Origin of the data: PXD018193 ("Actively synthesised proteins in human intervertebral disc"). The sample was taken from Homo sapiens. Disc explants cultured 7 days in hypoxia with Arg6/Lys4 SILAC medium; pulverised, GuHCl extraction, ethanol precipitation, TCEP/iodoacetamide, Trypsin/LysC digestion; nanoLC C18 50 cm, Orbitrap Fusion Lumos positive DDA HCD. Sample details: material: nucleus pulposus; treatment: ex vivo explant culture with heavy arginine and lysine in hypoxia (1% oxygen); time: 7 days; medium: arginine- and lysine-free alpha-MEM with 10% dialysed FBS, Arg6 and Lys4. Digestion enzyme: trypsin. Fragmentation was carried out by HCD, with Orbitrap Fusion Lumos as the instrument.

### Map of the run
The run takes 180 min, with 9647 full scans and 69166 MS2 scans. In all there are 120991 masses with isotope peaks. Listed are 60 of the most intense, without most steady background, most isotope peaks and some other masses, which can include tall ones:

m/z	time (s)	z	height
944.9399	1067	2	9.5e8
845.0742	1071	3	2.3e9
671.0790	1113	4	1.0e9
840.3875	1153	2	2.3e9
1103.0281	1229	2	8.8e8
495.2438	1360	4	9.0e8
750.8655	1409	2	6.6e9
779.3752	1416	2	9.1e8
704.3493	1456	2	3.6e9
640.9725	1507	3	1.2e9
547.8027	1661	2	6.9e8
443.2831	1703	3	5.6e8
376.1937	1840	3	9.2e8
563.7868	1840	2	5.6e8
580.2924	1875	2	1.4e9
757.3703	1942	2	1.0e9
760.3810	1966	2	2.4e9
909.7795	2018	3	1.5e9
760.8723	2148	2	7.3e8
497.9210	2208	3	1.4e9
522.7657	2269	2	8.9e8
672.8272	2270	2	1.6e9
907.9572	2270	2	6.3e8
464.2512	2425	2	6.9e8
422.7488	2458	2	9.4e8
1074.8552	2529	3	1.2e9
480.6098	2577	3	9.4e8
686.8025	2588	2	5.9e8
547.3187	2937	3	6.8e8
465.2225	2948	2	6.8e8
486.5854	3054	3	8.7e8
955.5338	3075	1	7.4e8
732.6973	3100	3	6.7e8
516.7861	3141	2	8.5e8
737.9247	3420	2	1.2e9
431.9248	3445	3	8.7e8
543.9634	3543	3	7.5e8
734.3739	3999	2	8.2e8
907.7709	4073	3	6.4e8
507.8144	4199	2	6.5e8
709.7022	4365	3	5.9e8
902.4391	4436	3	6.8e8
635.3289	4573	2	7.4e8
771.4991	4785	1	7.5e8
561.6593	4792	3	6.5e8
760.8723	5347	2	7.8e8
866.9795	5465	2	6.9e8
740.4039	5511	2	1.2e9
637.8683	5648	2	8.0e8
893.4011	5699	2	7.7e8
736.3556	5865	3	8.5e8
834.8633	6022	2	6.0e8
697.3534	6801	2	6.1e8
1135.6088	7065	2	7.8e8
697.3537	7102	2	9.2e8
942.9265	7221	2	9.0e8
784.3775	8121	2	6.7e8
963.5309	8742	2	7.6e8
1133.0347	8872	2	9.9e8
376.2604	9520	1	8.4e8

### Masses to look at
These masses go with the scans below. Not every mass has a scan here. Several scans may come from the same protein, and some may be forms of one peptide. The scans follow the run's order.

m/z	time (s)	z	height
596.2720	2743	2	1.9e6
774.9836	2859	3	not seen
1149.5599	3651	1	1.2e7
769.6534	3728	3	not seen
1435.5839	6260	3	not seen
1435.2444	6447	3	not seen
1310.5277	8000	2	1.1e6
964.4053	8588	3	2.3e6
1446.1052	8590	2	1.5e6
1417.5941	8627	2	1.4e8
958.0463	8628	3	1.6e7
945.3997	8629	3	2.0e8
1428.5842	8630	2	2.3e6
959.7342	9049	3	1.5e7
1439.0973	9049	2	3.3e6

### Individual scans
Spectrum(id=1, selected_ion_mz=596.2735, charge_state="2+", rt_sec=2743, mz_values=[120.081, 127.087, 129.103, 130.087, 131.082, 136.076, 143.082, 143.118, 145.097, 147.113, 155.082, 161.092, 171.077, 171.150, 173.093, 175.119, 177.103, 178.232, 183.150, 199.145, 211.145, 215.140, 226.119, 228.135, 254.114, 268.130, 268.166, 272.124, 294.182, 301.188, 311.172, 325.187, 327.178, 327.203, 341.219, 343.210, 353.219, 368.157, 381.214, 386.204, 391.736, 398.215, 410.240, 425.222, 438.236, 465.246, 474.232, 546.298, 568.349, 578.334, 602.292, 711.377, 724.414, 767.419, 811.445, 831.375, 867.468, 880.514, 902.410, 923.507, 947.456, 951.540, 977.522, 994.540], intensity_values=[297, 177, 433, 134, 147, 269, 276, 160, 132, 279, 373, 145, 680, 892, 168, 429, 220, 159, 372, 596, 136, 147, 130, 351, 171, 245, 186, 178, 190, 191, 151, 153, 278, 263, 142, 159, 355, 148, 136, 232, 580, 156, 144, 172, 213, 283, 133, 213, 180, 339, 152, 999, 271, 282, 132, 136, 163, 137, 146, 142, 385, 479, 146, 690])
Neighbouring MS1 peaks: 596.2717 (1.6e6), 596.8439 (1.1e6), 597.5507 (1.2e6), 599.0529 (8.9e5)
Ions assigned: 120.08 F immonium, 129.10 y1-H2O, 130.09 y1-NH3, 136.08 Y immonium, 147.11 y1, 161.09 a2, 171.08 b2-H2O, 272.12 b3-H2O, 294.18 y2, 425.22 y3, 831.38 y6, 902.41 y7
Shortlist:
  TSTAD[Carbamidomethyl]YAMFK: 65%
  TSTADYAM[Carbamidomethyl]FK: 5%

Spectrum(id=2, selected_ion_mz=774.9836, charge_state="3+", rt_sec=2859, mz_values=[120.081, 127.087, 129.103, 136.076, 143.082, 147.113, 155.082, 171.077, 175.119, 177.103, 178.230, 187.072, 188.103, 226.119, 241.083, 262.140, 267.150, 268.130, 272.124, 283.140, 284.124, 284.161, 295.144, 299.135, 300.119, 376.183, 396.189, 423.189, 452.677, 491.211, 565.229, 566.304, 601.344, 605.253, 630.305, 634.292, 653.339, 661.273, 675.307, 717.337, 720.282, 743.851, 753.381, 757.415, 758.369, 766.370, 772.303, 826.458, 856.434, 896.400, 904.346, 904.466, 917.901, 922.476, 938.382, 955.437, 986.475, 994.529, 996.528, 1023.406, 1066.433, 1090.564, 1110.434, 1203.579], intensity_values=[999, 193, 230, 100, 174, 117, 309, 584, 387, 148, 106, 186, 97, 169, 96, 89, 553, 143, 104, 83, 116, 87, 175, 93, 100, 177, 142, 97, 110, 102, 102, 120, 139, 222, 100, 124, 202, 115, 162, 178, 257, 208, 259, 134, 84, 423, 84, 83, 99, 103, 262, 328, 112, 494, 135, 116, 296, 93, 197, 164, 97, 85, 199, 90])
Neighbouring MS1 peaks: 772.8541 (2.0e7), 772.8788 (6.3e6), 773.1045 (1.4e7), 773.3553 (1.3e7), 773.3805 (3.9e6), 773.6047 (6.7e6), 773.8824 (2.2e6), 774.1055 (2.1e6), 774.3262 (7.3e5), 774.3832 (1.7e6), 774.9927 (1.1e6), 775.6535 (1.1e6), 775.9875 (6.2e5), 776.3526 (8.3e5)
Ions assigned: 120.08 F immonium, 129.10 y1-H2O, 147.11 y1, 262.14 y2, 267.15 a2, 295.14 b2, 376.18 y3, 396.19 b3, 452.68 y7-H2O^2+, 491.21 y4, 605.25 y5, 720.28 y6, 904.35 y7-H2O, 938.38 b8, 1023.41 y8, 1066.43 b9, 1110.43 y9
Shortlist:
  FFTSHNGM[Oxidation]QFSTW[Oxidation]DNDNDK: 75%

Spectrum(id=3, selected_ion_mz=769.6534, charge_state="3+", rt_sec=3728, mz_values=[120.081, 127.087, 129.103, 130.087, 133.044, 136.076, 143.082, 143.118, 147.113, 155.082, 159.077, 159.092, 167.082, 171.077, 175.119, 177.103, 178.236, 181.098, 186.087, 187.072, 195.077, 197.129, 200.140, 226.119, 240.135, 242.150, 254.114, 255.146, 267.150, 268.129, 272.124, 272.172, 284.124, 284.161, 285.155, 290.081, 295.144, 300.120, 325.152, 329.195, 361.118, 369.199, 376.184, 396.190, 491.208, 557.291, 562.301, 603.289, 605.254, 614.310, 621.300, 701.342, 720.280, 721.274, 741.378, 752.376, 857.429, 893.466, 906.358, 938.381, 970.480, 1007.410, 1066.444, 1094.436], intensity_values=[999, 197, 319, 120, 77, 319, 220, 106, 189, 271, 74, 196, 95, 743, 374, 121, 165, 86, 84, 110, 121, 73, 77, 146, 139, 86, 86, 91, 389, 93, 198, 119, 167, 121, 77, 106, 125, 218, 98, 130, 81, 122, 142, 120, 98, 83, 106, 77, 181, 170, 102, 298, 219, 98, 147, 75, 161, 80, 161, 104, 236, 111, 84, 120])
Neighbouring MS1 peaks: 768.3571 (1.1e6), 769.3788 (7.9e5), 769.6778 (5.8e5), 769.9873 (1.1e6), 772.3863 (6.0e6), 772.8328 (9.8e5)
Ions assigned: 120.08 F immonium, 129.10 y1-H2O, 130.09 y1-NH3, 147.11 y1, 159.09 W immonium, 267.15 a2, 295.14 b2, 376.18 y3, 396.19 b3, 491.21 y4, 605.25 y5, 720.28 y6, 906.36 y7, 938.38 b8, 1007.41 y8, 1066.44 b9, 1094.44 y9
Shortlist:
  FFTSHNGM[Oxidation]QFSTWDNDNDK: 99%

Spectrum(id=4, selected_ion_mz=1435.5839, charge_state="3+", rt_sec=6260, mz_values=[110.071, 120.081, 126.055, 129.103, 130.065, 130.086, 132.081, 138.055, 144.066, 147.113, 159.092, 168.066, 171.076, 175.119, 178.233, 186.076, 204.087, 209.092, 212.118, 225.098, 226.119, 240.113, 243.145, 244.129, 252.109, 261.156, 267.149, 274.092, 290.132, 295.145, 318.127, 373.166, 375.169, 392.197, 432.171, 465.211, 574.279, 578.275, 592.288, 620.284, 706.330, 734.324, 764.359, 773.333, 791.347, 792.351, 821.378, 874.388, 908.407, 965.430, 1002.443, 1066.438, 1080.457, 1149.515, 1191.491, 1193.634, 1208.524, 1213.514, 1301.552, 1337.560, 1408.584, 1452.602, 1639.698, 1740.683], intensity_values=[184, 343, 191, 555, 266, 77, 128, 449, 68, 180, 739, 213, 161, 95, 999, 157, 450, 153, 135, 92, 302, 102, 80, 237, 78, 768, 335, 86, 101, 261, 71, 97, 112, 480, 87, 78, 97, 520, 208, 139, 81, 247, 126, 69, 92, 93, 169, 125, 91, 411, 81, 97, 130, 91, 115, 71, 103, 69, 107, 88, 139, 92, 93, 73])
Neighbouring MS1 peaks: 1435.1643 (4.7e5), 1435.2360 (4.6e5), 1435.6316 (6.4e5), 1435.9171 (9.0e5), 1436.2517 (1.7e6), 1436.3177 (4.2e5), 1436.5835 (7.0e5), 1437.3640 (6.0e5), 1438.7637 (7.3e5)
Ions assigned: 110.07 H immonium, 120.08 F immonium, 129.10 y1-H2O, 130.09 y1-NH3, 147.11 y1, 159.09 W immonium, 225.10 SH internal, 243.15 y2-H2O, 244.13 y2-NH3, 252.11 HN internal, 261.16 y2, 267.15 a2, 290.13 WM-CO internal, 295.15 b2, 318.13 WM internal, 373.17 WW internal, 375.17 y3-NH3, 392.20 y3, 432.17 WMN internal, 465.21 b4-H2O, 578.28 y4, 592.29 a5, 620.28 b5, 706.33 a6, 734.32 b6, 764.36 y5, 773.33 b7-H2O, 791.35 b7, 792.35 b7 13C, 821.38 y6, 874.39 b8-CH4SO, 908.41 y7, 965.43 y8, 1002.44 b9-CH4SO, 1066.44 b9, 1080.46 y9, 1149.52 b10-CH4SO, 1191.49 y10-NH3, 1208.52 y10, 1213.51 b10, 1337.56 y11, 1408.58 y12
Shortlist:
  FFTSHNGM[Oxidation]QFSTWDNDNDKFEGNC[Carbamidomethyl]AEQDGSGWWMNK selected as M+1: 90%

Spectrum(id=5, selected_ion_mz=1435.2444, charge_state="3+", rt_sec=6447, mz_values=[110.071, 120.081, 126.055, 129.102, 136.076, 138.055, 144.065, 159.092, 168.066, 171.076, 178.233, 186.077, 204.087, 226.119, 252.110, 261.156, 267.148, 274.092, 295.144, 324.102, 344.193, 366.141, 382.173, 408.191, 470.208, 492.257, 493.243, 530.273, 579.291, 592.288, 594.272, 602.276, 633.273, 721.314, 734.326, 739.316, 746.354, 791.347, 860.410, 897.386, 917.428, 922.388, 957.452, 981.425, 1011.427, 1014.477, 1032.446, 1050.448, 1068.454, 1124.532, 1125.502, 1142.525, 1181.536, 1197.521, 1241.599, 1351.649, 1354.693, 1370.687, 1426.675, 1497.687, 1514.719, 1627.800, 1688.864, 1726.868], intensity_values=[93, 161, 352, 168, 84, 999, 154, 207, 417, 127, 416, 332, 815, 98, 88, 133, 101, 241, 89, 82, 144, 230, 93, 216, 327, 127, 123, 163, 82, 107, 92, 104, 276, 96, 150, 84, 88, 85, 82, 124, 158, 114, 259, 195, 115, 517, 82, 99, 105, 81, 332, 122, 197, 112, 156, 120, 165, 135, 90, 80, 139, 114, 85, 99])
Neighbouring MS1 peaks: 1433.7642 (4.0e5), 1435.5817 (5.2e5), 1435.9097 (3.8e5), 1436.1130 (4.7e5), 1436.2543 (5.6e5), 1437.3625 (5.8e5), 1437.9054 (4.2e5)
Ions assigned: 110.07 H immonium, 120.08 F immonium, 129.10 y1-H2O, 159.09 W immonium, 261.16 y2, 267.15 a2, 295.14 b2, 344.19 y3-CH4SO, 408.19 y3, 530.27 y4-CH4SO, 594.27 y4, 602.28 b5-H2O, 734.33 b6, 791.35 b7, 860.41 y7-CH4SO, 917.43 y8-CH4SO, 922.39 b8, 981.43 y8, 1032.45 b9-H2O, 1050.45 b9, 1197.52 b10
Shortlist:
  FFTSHNGMQFSTWDNDNDKFEGNC[Carbamidomethyl]AEQDGSGWWM[Oxidation]NK: 90%

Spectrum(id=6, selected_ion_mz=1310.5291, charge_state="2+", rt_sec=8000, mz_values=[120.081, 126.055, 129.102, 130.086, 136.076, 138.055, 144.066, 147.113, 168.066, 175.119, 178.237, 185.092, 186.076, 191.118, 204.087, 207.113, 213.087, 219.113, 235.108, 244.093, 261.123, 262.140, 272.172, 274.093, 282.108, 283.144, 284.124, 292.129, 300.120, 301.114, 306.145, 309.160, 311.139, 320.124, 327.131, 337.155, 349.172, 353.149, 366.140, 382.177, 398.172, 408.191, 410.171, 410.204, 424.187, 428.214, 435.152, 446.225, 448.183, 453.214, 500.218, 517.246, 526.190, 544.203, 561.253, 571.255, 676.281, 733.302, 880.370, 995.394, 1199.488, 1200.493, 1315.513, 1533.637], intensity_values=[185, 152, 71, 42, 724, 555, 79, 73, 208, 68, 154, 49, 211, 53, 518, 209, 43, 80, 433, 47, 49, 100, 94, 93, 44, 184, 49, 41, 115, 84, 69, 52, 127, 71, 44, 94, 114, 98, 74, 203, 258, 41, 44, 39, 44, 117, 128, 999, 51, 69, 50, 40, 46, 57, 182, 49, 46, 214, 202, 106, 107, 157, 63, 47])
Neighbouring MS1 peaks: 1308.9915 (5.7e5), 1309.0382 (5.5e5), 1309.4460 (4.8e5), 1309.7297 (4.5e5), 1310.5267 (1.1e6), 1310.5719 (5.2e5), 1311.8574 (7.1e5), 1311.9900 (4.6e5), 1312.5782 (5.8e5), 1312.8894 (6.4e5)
Ions assigned: 120.08 F immonium, 129.10 y1-H2O, 130.09 y1-NH3, 136.08 Y immonium, 147.11 y1, 185.09 PS internal, 191.12 FA-CO internal, 207.11 a2, 213.09 DP internal, 219.11 FA internal, 235.11 b2, 244.09 GDA internal, 262.14 y2, 282.11 DPS-H2O internal, 283.14 YF-CO internal, 300.12 DPS internal, 301.11 AGGD internal, 311.14 YF internal, 320.12 FDG internal, 349.17 y3, 382.18 AYF internal, 398.17 b3, 410.17 FDF internal, 428.21 y4-H2O, 435.15 DGFD internal, 446.23 y4, 453.21 AYFA internal, 561.25 y5, 676.28 y6, 733.30 y7, 880.37 y8, 995.39 y9, 1199.49 y11, 1200.49 y11 13C
Shortlist:
  YAYFAGGDAGDAFDGFDFGDDPSDK: 99%

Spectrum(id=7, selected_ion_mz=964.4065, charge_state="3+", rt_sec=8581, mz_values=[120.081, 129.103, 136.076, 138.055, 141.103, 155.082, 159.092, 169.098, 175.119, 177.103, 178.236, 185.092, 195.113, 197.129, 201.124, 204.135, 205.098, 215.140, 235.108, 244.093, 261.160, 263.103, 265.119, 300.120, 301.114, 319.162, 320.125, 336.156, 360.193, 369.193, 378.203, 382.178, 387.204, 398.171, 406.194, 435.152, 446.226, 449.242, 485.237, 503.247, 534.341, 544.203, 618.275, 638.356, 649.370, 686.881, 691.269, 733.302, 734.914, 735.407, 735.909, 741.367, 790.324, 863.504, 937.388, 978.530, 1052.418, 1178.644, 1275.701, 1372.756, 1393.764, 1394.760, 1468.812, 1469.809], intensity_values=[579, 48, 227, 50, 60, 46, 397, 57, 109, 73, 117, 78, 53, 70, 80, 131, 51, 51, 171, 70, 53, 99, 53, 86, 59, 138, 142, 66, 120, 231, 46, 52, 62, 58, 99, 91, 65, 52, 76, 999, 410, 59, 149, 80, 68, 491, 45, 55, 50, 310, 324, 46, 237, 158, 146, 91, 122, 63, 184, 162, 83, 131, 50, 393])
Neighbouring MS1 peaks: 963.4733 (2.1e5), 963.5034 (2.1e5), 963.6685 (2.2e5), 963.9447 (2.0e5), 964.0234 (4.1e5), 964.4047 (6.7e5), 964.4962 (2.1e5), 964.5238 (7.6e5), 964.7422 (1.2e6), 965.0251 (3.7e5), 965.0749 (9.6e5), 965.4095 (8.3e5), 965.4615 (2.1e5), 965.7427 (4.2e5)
Ions assigned: 120.08 F immonium, 129.10 y1-H2O, 136.08 Y immonium, 197.13 b2-H2O, 215.14 b2, 244.09 GDA internal, 300.12 DPS internal, 301.11 AGGD internal, 319.16 y2, 320.13 FDG internal, 336.16 TYA internal, 360.19 b3-H2O, 378.20 b3, 382.18 AYF internal, 398.17 YAY internal, 406.19 y3, 435.15 DGFD internal, 449.24 b4, 485.24 y4-H2O, 503.25 y4, 618.28 y5, 733.30 y6, 741.37 b6-H2O, 790.32 y7, 937.39 y8, 1052.42 y9
Shortlist:
  LTYAYFAGGDAGDAFDGFDFGDDPSD[Carbamidomethyl]K: 35%
  LTYAYFAGGDAGDAFDGFDFGDDPSDK[Carbamidomethyl]: 5%

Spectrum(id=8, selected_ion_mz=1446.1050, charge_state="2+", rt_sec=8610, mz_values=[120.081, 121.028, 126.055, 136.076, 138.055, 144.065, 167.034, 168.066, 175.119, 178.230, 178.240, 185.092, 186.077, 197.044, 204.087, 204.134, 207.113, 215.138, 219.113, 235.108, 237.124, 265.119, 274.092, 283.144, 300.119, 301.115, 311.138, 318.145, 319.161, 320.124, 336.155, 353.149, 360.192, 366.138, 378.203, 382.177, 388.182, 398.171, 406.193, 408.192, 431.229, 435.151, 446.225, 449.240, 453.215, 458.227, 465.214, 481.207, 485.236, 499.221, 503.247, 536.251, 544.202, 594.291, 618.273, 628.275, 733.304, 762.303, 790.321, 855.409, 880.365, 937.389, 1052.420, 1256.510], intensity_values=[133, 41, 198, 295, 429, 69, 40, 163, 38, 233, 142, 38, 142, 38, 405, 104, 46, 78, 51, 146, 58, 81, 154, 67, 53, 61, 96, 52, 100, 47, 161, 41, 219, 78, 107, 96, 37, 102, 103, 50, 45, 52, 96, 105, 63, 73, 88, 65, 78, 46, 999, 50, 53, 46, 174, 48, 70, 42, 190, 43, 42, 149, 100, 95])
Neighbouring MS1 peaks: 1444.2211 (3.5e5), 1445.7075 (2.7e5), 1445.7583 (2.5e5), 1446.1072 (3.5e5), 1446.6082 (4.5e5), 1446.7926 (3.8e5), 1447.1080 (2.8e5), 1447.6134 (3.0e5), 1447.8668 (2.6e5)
Ions assigned: 120.08 F immonium, 136.08 Y immonium, 185.09 PS internal, 207.11 YA-CO internal, 215.14 b2, 219.11 FA internal, 235.11 YA internal, 237.12 TY-CO internal, 265.12 TY internal, 283.14 YF-CO internal, 300.12 DPS internal, 301.12 AGGD internal, 311.14 YF internal, 318.15 TYA-H2O internal, 319.16 y2, 320.12 FDG internal, 336.16 TYA internal, 360.19 b3-H2O, 378.20 b3, 382.18 AYF internal, 388.18 y3-H2O, 398.17 YAY internal, 406.19 y3, 431.23 b4-H2O, 435.15 DGFD internal, 449.24 b4, 453.22 AYFA internal, 485.24 y4-H2O, 499.22 TYAY internal, 503.25 y4, 594.29 b5-H2O, 618.27 y5, 733.30 y6, 790.32 y7, 937.39 y8, 1052.42 y9, 1256.51 y11
Shortlist:
  LTYAYFAGGDAGDAFDGFDFGDDPSD[Carbamidomethyl]K: 35%
  LTYAYFAGGDAGDAFDGFDFGDDPSDK[Carbamidomethyl]: 5%

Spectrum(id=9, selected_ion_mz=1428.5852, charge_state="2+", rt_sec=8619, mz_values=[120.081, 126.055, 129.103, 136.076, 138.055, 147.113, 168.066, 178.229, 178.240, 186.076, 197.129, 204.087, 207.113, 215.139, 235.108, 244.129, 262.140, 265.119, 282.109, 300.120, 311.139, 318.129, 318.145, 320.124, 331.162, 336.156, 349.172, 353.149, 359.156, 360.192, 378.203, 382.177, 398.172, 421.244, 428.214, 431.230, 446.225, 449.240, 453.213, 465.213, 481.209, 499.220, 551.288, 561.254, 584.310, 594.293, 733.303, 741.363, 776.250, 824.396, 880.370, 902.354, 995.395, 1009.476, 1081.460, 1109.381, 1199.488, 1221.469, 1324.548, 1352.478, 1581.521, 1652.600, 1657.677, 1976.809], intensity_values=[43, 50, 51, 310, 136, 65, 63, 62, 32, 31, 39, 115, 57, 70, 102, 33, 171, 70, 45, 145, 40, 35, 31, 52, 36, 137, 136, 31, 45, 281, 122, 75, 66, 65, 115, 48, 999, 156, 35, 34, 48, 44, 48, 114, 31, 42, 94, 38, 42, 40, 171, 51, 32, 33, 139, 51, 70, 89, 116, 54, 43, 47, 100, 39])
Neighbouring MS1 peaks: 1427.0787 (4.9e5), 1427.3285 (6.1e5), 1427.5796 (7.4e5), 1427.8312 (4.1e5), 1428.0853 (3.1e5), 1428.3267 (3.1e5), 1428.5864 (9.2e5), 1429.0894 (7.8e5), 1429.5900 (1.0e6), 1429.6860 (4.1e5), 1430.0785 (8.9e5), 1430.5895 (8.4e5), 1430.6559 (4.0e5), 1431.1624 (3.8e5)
Ions assigned: -
Shortlist: no peptide assigned

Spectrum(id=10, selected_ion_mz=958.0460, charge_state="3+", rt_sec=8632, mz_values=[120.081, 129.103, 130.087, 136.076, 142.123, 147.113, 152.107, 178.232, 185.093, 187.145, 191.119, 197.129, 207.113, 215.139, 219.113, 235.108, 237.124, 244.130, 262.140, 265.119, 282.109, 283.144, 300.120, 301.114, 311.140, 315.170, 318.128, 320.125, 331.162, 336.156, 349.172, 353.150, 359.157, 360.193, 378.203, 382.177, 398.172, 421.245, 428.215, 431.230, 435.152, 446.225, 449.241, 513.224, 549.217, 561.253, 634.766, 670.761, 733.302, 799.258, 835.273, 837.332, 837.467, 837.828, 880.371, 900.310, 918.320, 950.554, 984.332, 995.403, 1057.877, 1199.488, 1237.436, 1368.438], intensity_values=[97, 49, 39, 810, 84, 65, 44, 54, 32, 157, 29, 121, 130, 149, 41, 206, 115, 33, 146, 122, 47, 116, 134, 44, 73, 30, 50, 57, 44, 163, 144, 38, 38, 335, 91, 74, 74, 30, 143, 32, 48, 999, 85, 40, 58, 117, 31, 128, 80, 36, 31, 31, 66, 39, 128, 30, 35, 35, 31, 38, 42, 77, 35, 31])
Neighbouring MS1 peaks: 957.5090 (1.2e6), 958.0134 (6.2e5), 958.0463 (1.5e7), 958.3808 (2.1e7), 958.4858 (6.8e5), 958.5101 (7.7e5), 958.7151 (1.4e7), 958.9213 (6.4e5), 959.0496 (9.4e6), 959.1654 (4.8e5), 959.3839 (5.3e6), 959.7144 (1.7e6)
Ions assigned: 120.08 F immonium, 129.10 y1-H2O, 130.09 y1-NH3, 136.08 Y immonium, 147.11 y1, 185.09 PS internal, 187.15 a2, 191.12 FA-CO internal, 197.13 b2-H2O, 207.11 YA-CO internal, 215.14 b2, 219.11 FA internal, 235.11 YA internal, 237.12 TY-CO internal, 244.13 y2-H2O, 262.14 y2, 265.12 TY internal, 282.11 DPS-H2O internal, 283.14 YF-CO internal, 300.12 DPS internal, 311.14 YF internal, 320.13 FDG internal, 331.16 y3-H2O, 336.16 TYA internal, 349.17 y3, 360.19 b3-H2O, 378.20 b3, 382.18 AYF internal, 398.17 YAY internal, 421.25 a4, 428.22 y4-H2O, 431.23 b4-H2O, 435.15 DGFD internal, 446.23 y4, 449.24 b4, 561.25 y5, 733.30 y7, 880.37 y8, 995.40 y9, 1199.49 y11
Shortlist:
  LTYAYFAGGDAGDAFDGFDFGDDPSDK plus a calcium ion in place of two protons (+37.947 Da), site not determined: 40%

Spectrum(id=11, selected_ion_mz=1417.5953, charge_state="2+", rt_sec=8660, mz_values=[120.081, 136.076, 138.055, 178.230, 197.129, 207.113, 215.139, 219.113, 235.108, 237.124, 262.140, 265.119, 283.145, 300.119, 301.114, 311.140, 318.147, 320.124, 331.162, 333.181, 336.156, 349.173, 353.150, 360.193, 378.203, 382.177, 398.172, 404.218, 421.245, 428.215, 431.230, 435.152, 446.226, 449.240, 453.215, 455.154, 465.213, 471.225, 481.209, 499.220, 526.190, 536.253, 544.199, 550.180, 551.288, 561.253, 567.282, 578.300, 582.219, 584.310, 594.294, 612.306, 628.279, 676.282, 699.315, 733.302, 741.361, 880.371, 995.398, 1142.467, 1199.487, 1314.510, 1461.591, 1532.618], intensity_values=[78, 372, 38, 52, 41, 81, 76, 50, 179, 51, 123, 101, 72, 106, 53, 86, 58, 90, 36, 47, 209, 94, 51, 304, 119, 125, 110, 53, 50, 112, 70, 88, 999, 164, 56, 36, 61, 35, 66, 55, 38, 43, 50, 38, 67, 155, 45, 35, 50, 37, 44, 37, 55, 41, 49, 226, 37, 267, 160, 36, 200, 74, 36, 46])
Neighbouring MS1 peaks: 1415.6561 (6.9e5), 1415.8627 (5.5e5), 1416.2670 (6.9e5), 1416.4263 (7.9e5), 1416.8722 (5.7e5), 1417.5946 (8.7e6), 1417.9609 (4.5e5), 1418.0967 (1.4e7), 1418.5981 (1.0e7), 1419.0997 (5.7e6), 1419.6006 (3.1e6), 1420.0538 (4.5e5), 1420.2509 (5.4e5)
Against scan 6, the neutral mass is about 214.13 Da heavier. The peaks in common include that scan's y3, y4, y5, y6, y7, y8, y9 and y11. Shifted by that mass: scan 6's b2 to 449.24 (b4 here), b3 to 612.31 (b5 here).
Ions assigned: 120.08 F immonium, 136.08 Y immonium, 197.13 b2-H2O, 207.11 YA-CO internal, 215.14 b2, 219.11 FA internal, 235.11 YA internal, 237.12 TY-CO internal, 262.14 y2, 265.12 TY internal, 283.15 YF-CO internal, 300.12 DPS internal, 301.11 AGGD internal, 311.14 YF internal, 318.15 TYA-H2O internal, 320.12 FDG internal, 331.16 y3-H2O, 336.16 TYA internal, 349.17 y3, 360.19 b3-H2O, 378.20 b3, 382.18 AYF internal, 398.17 YAY internal, 421.25 a4, 428.22 y4-H2O, 431.23 b4-H2O, 435.15 DGFD internal, 446.23 y4, 449.24 b4, 453.22 AYFA internal, 499.22 TYAY internal, 561.25 y5, 584.31 a5, 594.29 b5-H2O, 612.31 b5, 676.28 y6, 733.30 y7, 741.36 b6-H2O, 880.37 y8, 995.40 y9, 1142.47 y10, 1199.49 y11, 1314.51 y12, 1461.59 y13, 1532.62 y14
Shortlist:
  LTYAYFAGGDAGDAFDGFDFGDDPSDK: 99%

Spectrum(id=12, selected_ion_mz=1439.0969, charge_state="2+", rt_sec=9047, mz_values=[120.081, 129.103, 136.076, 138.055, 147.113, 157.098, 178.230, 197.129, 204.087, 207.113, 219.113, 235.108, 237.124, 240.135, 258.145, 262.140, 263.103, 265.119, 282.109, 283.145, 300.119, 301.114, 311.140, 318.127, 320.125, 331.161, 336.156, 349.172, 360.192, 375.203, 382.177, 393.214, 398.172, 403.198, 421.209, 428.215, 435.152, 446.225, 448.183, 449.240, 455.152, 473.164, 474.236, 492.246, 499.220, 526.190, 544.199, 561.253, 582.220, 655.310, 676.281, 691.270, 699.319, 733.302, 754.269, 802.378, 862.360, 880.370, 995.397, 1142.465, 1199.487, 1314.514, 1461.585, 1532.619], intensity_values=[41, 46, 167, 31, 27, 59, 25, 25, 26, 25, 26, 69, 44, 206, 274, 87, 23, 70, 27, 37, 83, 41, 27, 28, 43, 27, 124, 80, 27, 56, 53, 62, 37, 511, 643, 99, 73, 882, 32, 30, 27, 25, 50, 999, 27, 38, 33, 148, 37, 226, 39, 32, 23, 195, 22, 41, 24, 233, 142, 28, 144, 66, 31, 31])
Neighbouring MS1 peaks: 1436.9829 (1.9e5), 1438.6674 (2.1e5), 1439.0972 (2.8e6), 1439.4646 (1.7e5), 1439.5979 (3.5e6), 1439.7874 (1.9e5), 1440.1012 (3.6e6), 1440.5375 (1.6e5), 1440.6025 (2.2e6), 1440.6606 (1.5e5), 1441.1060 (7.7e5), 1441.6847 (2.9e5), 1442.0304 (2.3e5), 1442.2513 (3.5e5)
Relative to scan 11, this peptide measures about 43.00 Da heavier. Recurring here: scan 11's y7, y8, y9, y10, y11, y12, y13 and y14. Shifted by that mass: that scan's b2 to 258.15, b3 to 421.21, b4 to 492.25, b5 to 655.31.
Ions assigned: 120.08 F immonium, 129.10 a1, 136.08 Y immonium, 147.11 y1, 157.10 b1, 207.11 YA-CO internal, 219.11 FA internal, 235.11 YA internal, 237.12 TY-CO internal, 240.14 b2-H2O, 258.15 b2, 262.14 y2, 263.10 FD internal, 265.12 TY internal, 282.11 DPS-H2O internal, 283.15 YF-CO internal, 300.12 DPS internal, 301.11 AGGD internal, 311.14 YF internal, 320.13 FDG internal, 331.16 y3-H2O, 336.16 TYA internal, 349.17 y3, 382.18 AYF internal, 393.21 a3, 398.17 YAY internal, 403.20 b3-H2O, 421.21 b3, 428.22 y4-H2O, 435.15 DGFD internal, 446.23 y4, 474.24 b4-H2O, 492.25 b4, 499.22 TYAY internal, 561.25 y5, 655.31 b5, 676.28 y6, 733.30 y7, 802.38 b6, 862.36 y8-H2O, 880.37 y8, 995.40 y9, 1142.47 y10, 1199.49 y11, 1314.51 y12, 1461.59 y13, 1532.62 y14
Shortlist:
  [Carbamyl]-LTYAYFAGGDAGDAFDGFDFGDDPSDK: 90%

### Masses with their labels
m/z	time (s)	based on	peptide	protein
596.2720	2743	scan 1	TSTAD[Carbamidomethyl]YAMFK (uncertain)	FGG, if the peptide is right
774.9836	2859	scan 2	FFTSHNGM[Oxidation]QFSTW[Oxidation]DNDNDK (uncertain)	FGG, if the peptide is right
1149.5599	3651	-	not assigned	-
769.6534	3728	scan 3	FFTSHNGM[Oxidation]QFSTWDNDNDK	FGG
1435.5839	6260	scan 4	FFTSHNGM[Oxidation]QFSTWDNDNDKFEGNC[Carbamidomethyl]AEQDGSGWWMNK selected as M+1	FGG
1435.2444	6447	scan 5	FFTSHNGMQFSTWDNDNDKFEGNC[Carbamidomethyl]AEQDGSGWWM[Oxidation]NK	FGG
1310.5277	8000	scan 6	YAYFAGGDAGDAFDGFDFGDDPSDK	FGG
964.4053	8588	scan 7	LTYAYFAGGDAGDAFDGFDFGDDPSD[Carbamidomethyl]K (only a guess)	FGG, if the peptide is right
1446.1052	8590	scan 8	LTYAYFAGGDAGDAFDGFDFGDDPSD[Carbamidomethyl]K (only a guess)	FGG, if the peptide is right
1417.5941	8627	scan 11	LTYAYFAGGDAGDAFDGFDFGDDPSDK	FGG
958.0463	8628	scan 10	LTYAYFAGGDAGDAFDGFDFGDDPSDK, carrying a calcium ion in place of two protons (+37.947 Da) at an undetermined site (only a guess)	FGG, if the peptide is right
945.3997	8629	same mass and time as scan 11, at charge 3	LTYAYFAGGDAGDAFDGFDFGDDPSDK	FGG
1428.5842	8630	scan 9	not assigned	-
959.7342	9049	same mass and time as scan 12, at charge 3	[Carbamyl]-LTYAYFAGGDAGDAFDGFDFGDDPSDK	FGG
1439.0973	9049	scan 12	[Carbamyl]-LTYAYFAGGDAGDAFDGFDFGDDPSDK	FGG

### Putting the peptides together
- Scans 3, 4, 5, 6, 11 and 12: 4 peptides of Fibrinogen gamma chain (FGG, P02679). These scans cover residues 302-364 of its 453 residues. Scans 1, 2, 7, 8 and 10 may belong here too.